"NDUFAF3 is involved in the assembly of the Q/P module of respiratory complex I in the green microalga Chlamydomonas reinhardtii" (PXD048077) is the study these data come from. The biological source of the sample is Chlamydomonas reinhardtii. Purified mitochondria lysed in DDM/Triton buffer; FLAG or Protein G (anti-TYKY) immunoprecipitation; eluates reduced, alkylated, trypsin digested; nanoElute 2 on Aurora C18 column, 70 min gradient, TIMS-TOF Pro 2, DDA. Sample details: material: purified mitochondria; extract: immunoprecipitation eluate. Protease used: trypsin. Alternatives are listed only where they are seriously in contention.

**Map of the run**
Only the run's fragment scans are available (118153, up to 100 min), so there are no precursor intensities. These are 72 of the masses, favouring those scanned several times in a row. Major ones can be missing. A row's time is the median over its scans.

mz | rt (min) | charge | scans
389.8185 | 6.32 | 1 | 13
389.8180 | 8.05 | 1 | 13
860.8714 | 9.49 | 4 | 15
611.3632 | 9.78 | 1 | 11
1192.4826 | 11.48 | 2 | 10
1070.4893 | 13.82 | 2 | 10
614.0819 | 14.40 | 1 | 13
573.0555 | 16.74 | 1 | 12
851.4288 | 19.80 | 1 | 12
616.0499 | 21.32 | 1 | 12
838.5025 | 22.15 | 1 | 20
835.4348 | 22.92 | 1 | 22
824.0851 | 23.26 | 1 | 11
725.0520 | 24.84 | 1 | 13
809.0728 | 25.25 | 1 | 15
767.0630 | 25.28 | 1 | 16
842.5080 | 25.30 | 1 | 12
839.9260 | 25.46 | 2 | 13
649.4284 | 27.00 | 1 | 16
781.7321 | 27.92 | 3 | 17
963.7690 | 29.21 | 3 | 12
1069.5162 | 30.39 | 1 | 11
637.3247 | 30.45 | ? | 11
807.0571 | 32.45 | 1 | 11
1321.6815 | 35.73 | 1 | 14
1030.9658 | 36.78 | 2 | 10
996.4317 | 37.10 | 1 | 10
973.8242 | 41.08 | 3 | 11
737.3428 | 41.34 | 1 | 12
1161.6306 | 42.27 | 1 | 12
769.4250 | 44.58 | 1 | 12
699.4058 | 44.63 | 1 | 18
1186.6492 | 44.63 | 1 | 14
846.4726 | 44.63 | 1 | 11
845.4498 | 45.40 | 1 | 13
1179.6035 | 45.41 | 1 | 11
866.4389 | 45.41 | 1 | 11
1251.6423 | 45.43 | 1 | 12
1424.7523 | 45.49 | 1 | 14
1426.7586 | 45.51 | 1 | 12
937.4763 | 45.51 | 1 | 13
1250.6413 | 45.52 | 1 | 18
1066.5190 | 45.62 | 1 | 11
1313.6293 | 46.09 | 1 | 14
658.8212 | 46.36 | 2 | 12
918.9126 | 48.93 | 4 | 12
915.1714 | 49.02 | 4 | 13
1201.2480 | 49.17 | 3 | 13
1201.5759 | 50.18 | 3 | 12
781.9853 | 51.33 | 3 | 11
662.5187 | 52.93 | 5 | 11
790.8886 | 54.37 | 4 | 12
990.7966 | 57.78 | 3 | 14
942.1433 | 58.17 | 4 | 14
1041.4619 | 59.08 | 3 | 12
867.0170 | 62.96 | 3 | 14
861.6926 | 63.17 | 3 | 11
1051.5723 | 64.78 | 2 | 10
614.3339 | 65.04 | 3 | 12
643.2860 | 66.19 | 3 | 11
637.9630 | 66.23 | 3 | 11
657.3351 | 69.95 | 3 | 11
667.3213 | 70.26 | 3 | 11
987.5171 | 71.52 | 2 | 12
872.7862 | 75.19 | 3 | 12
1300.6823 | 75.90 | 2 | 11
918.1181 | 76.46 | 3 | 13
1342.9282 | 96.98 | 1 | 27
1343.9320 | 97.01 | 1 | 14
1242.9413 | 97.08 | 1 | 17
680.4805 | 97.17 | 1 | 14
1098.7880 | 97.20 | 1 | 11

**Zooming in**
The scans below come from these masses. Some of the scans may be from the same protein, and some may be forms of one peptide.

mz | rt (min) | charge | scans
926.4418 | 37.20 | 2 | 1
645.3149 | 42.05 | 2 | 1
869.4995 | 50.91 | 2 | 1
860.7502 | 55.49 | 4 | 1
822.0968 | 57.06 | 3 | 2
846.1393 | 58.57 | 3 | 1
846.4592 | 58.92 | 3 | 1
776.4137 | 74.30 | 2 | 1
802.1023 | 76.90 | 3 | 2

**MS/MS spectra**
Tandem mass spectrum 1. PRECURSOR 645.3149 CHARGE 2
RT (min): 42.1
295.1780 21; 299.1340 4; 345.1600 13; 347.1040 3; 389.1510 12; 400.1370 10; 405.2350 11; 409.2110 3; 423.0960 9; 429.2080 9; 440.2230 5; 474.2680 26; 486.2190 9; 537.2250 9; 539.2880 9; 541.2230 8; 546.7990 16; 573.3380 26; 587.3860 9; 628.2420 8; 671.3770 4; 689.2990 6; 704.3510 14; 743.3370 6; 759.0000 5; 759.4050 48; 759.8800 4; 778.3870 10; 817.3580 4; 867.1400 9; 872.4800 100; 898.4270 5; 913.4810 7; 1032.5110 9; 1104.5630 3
Fragment matches:
internal AC[Carbamidomethyl]L 345.1600
internal DAC[Carbamidomethyl] 347.1040
internal C[Carbamidomethyl]LD 389.1510
y4 474.2680
y5 573.3380
b6-H2O 628.2420
y7 759.4050
y8 872.4800
y9 1032.5110
Call: ADAC[Carbamidomethyl]LDAVADLR
Probability correct: 90%

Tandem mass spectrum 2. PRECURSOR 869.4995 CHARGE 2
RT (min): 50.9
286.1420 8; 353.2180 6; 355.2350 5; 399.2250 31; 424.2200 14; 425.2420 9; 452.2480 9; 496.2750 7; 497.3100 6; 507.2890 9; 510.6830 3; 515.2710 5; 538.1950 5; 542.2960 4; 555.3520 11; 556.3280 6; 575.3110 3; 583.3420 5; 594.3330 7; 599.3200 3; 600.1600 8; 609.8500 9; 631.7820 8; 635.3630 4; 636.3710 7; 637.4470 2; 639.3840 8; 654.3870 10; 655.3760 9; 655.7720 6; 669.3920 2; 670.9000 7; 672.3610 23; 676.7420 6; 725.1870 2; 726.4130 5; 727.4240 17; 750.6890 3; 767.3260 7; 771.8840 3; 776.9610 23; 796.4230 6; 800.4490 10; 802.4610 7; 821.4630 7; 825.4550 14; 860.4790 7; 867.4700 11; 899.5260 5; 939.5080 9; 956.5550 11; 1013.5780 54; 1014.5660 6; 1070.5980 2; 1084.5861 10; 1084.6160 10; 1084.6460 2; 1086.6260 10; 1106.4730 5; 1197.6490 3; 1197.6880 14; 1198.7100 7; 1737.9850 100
Fragment matches:
b3 286.1420
internal VLAA 355.2350
b4 399.2250
b5-H2O 452.2480
y12++ 507.2890
y7 575.3110
b7-H2O 636.3710
b7 654.3870
y8 672.3610
y9 800.4490
b10-H2O 821.4630
y19-NH3++ 825.4550
precursor-H2O++ 860.4790
y10 899.5260
y11-NH3 939.5080
y11 956.5550
y12 1013.5780
y13 1084.6160
y14 1197.6880
precursor 1737.9850
Call: ADVLAAIAGGVKPGSAAAAK
Probability correct: 99%

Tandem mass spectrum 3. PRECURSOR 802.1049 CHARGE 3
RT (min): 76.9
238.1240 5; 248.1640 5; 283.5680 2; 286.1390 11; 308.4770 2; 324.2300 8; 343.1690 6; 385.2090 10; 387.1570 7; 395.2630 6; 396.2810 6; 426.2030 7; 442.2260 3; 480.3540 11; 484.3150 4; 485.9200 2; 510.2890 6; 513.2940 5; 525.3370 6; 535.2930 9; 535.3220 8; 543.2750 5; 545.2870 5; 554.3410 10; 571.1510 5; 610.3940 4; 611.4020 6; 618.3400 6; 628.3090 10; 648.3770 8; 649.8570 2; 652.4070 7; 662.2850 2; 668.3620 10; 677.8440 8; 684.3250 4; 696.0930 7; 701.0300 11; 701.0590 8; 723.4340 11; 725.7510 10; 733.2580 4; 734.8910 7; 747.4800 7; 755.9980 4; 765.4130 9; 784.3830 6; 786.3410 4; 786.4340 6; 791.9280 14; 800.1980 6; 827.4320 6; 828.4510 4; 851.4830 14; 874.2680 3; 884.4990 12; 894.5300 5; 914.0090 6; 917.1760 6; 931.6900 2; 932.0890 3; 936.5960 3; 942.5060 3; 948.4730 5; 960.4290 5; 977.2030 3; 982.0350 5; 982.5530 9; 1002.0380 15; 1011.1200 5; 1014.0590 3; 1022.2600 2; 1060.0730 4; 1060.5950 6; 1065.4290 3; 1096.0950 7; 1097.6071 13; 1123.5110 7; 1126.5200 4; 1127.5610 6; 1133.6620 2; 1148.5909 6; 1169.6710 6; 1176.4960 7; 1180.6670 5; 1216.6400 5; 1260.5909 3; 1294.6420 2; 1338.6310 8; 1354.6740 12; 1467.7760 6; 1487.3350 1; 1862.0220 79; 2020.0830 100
Fragment matches:
b3 286.1390
b4 385.2090
internal PLAL 395.2630
b5 442.2260
y5 535.2930
b6 543.2750
y11++ 628.3090
y6 648.3770
y12++ 677.8440
y18++ 982.0350
y19-NH3++ 1002.0380
y20++ 1060.0730
y12 1354.6740
y13 1467.7760
y17 1862.0220
y19 2020.0830
Call: DVAVGTPLALLVEDPEHLAAFAR
Probability correct: 90%

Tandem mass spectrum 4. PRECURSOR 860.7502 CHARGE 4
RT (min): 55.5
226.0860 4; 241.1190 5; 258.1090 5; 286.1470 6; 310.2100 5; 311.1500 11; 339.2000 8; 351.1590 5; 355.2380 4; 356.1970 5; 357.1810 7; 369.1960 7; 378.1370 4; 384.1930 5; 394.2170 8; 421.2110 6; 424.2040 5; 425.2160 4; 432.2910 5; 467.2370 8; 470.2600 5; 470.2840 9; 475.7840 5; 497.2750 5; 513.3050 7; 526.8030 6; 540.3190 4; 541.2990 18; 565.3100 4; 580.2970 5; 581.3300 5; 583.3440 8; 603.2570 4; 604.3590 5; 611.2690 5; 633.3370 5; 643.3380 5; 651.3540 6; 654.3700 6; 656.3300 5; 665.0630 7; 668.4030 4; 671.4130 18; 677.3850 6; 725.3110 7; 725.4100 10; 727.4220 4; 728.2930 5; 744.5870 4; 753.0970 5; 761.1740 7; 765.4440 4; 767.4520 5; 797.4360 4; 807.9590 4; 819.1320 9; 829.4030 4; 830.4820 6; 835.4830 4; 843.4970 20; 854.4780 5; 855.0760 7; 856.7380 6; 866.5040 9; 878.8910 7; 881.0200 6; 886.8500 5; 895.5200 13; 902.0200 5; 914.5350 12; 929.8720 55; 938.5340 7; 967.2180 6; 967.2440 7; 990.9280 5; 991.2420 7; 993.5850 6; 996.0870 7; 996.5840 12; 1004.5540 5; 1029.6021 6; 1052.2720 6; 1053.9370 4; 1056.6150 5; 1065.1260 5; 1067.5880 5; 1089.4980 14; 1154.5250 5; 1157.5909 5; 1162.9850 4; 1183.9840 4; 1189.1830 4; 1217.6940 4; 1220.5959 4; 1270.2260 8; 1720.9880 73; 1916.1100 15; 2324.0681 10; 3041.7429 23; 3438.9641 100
Fragment matches:
internal PVAA 339.2000
b5 470.2600
a6 513.3050
b6 541.2990
b7 654.3700
y7 671.4130
b8 725.4100
b28+++ 819.1320
y9 843.4970
b30+++ 866.5040
y30+++ 886.8500
y10 914.5350
b11 938.5340
y33+++ 967.2180
y22++ 996.0870
y22++ iso1 996.5840
y36+++ 1052.2720
y12 1056.6150
y19 1720.9880
y35 3041.7429
Call: ADVLAAIAGGVKPGSAAAAKPAATKPVAAATAPAAATLK
Probability correct: 90%

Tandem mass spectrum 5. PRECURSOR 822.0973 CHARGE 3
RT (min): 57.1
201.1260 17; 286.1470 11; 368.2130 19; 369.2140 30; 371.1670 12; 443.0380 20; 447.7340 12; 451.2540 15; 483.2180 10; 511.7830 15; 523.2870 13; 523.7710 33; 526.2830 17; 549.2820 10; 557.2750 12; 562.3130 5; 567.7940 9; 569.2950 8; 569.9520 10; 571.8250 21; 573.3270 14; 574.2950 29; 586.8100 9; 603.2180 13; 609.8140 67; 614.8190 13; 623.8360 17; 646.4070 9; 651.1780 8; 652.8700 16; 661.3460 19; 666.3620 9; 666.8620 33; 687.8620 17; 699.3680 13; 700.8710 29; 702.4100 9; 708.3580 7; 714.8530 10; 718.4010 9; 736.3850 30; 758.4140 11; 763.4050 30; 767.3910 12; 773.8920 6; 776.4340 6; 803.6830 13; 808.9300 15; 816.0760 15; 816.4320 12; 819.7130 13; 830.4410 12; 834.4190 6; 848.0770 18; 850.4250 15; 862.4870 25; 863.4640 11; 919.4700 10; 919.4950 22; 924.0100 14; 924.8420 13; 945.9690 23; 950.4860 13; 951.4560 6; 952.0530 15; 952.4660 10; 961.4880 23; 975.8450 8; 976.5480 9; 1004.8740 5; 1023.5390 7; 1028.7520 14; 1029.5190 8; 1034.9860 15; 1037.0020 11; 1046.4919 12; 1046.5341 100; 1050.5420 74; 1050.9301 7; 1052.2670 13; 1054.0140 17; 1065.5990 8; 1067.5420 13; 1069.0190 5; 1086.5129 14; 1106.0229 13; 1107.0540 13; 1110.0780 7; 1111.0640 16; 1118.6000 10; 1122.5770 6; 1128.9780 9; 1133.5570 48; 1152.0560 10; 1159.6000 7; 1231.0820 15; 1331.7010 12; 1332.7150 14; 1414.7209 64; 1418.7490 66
Fragment matches:
y2-NH3 201.1260
internal PALS 369.2140
b10-H2O++ 451.2540
y10++ 523.7710
b6 549.2820
b12++ 574.2950
b13++ 609.8140
y12-H2O++ 614.8190
y12++ 623.8360
b14++ 666.3620
y7-H2O 699.3680
b15-H2O++ 700.8710
b16++ 758.4140
b8 763.4050
b17++ 808.9300
precursor-H2O+++ 816.0760
precursor-NH3+++ 816.4320
b9 862.4870
b10 919.4950
y10-NH3 1029.5190
y10 1046.5341
b11 1050.5420
b22++ 1067.5420
y22++ 1111.0640
y11 1133.5570
b24++ 1159.6000
b14 1331.7010
b14 iso1 1332.7150
y14 1414.7209
b15 1418.7490
Call: SGVPAHTIVGMPALSPTMSQGNIAK
Probability correct: 99%

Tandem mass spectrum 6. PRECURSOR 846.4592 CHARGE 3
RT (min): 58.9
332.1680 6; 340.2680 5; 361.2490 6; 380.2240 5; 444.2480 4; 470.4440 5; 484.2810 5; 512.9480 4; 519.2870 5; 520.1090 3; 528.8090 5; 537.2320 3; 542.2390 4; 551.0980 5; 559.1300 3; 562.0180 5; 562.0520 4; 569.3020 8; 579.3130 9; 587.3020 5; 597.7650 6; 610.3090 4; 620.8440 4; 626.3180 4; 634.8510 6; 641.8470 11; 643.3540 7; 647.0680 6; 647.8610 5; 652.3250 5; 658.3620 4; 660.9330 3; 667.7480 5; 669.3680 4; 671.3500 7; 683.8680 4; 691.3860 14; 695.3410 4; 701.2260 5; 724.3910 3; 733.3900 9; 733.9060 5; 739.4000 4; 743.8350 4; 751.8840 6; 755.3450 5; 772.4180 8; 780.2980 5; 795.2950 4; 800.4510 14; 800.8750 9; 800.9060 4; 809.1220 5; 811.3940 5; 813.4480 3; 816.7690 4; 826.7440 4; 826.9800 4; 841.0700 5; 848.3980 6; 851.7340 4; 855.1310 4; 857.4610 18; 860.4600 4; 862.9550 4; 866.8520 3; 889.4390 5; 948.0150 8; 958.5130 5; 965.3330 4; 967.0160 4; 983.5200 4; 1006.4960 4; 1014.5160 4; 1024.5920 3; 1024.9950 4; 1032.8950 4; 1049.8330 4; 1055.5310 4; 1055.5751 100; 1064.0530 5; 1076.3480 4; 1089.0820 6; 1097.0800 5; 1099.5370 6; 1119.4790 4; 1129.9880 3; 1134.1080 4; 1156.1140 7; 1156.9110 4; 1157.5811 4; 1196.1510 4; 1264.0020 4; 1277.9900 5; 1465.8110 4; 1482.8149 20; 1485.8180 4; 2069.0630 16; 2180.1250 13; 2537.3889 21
Fragment matches:
y3 361.2490
y10-H2O++ 519.2870
b12++ 641.8470
b6 643.3540
b13++ 691.3860
b14-NH3++ 733.3900
y7 800.4510
y8 857.4610
b17-H2O++ 860.4600
y16++ 862.9550
y18++ 948.0150
y9 958.5130
y10 1055.5751
b21++ 1089.0820
y22++ 1156.1140
b23++ 1196.1510
b14 1482.8149
y20 2069.0630
y21-H2O 2180.1250
precursor 2537.3889
Call: LLLESSGLKPEDVTPTGPN[Deamidated]NIITK
Probability correct: 45%
Next best: LLLESSGLKPEDVTPTGPNN[Deamidated]IITK (confidence 40%)
The doubt is over which residue is modified.

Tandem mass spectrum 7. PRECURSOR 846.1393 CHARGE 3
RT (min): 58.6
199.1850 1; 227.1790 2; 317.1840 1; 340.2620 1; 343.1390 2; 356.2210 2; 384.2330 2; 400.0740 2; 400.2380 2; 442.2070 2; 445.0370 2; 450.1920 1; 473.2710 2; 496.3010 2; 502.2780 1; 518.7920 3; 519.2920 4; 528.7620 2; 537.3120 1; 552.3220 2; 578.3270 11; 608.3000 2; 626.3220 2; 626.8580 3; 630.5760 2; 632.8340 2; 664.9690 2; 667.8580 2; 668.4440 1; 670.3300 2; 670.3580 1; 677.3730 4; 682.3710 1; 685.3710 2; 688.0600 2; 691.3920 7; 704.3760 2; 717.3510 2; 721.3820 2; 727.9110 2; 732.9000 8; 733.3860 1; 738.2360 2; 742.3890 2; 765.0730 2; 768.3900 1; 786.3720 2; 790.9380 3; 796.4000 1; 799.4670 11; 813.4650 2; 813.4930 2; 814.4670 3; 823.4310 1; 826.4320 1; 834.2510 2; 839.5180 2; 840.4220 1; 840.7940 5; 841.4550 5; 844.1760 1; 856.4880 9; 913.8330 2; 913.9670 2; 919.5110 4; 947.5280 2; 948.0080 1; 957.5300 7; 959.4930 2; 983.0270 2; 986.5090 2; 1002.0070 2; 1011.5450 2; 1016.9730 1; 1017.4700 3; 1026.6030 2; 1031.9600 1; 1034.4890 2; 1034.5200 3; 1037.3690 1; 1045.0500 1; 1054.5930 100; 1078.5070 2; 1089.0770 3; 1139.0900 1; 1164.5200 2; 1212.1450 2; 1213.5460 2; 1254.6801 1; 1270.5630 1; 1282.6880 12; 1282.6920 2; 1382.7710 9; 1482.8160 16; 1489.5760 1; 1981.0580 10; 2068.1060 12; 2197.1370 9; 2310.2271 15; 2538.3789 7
Fragment matches:
b2 227.1790
b3 340.2620
internal LLE 356.2210
y7++ 400.2380
y10-H2O++ 518.7920
y10-NH3++ 519.2920
y11++ 578.3270
b12-H2O++ 632.8340
b7-H2O 682.3710
y13++ 685.3710
b13++ 691.3920
b14-H2O++ 732.9000
b14-NH3++ 733.3860
y7 799.4670
b8 813.4650
y8 856.4880
y18++ 947.5280
y9 957.5300
y10 1054.5930
y23++ 1212.1450
b12 1282.6880
b14 1482.8160
y19 1981.0580
y20 2068.1060
y21 2197.1370
y22 2310.2271
Call: LLLESSGLKPEDVTPTGPNNIITK
Probability correct: 99%

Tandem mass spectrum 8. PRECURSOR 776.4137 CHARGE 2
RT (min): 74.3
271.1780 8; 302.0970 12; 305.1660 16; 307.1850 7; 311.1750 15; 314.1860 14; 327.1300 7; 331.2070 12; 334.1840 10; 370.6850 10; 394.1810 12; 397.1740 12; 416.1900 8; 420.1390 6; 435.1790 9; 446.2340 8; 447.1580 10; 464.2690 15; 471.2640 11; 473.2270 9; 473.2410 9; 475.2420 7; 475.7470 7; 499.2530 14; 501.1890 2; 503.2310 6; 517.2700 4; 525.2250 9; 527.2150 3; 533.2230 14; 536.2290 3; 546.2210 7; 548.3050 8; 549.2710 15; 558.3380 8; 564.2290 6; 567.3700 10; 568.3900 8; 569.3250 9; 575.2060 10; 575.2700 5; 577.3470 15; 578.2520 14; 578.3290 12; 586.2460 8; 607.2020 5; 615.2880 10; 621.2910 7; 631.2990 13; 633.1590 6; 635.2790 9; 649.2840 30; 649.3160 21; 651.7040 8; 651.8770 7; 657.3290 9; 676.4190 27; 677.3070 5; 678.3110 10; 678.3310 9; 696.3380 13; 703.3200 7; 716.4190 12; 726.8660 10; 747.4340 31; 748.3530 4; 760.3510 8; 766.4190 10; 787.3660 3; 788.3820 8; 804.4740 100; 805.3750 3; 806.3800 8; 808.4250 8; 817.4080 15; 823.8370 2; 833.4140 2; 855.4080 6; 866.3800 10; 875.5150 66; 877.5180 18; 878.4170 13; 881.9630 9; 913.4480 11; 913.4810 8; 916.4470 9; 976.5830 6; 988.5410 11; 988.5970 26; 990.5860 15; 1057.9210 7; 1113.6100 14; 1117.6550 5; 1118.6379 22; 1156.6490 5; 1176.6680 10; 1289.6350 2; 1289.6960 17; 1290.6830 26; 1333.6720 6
Fragment matches:
internal DGE 302.0970
y2-NH3 305.1660
b4 435.1790
y4 464.2690
b5-H2O 546.2210
b5 564.2290
y5 577.3470
y6 676.4190
b6 677.3070
y14++ 726.8660
b7 748.3530
b8-H2O 787.3660
y8 804.4740
b8 805.3750
y9 875.5150
y10 988.5970
y11 1117.6550
y12-H2O 1156.6490
y13 1289.6960
Call: VYDGELAGAVLAAFR
Probability correct: 99%

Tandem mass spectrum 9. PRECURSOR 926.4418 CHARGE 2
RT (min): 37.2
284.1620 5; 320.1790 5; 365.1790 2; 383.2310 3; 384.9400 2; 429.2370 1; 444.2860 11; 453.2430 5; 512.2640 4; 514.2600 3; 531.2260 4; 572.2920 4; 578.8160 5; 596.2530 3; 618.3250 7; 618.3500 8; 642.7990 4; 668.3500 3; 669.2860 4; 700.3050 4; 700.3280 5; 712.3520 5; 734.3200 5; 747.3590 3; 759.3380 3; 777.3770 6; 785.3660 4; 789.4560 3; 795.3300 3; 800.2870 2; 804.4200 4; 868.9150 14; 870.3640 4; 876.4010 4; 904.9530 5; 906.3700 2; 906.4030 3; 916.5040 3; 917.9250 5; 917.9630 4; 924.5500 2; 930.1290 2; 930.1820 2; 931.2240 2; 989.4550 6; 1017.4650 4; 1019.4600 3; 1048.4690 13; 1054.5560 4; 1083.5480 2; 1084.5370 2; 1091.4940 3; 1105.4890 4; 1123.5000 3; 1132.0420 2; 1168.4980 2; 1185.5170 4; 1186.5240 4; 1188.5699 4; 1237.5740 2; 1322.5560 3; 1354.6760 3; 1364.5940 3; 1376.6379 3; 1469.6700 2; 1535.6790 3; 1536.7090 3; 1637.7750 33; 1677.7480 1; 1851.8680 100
Fragment matches:
a3 284.1620
b4-H2O 365.1790
internal PAANV 453.2430
y6 618.3250
y11++ 642.7990
y7 747.3590
y16++ 868.9150
precursor-NH3++ 917.9250
y9 1048.4690
b10 1105.4890
y10-NH3 1168.4980
y10 1185.5170
y10 iso1 1186.5240
b13 1376.6379
y13 1469.6700
y15 1637.7750
b16 1677.7480
Call: DVPAANVHWDEAASDVR
Probability correct: 99%

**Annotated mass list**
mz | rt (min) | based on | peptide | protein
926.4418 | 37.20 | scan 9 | DVPAANVHWDEAASDVR | DLA3p
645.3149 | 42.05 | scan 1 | ADAC[Carbamidomethyl]LDAVADLR | DLA3p
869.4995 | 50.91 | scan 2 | ADVLAAIAGGVKPGSAAAAK | DLA3p
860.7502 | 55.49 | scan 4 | ADVLAAIAGGVKPGSAAAAKPAATKPVAAATAPAAATLK | DLA3p
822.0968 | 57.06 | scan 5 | SGVPAHTIVGMPALSPTMSQGNIAK | DLA3p
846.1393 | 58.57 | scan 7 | LLLESSGLKPEDVTPTGPNNIITK | DLA3p
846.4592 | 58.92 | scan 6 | LLLESSGLKPEDVTPTGPN[Deamidated]NIITK (site uncertain) | DLA3p
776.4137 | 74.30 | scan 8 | VYDGELAGAVLAAFR | DLA3p
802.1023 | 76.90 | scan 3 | DVAVGTPLALLVEDPEHLAAFAR | DLA3p

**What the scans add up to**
- Scans 1, 2, 3, 4, 5, 6, 7, 8 and 9: 8 peptides of Dihydrolipoamide acetyltransferase component of pyruvate dehydrogenase complex (DLA3p, A8HYH4). These scans cover residues 53-77, 248-270, 321-383, 445-456, 482-498 and 614-628 of its 643 residues.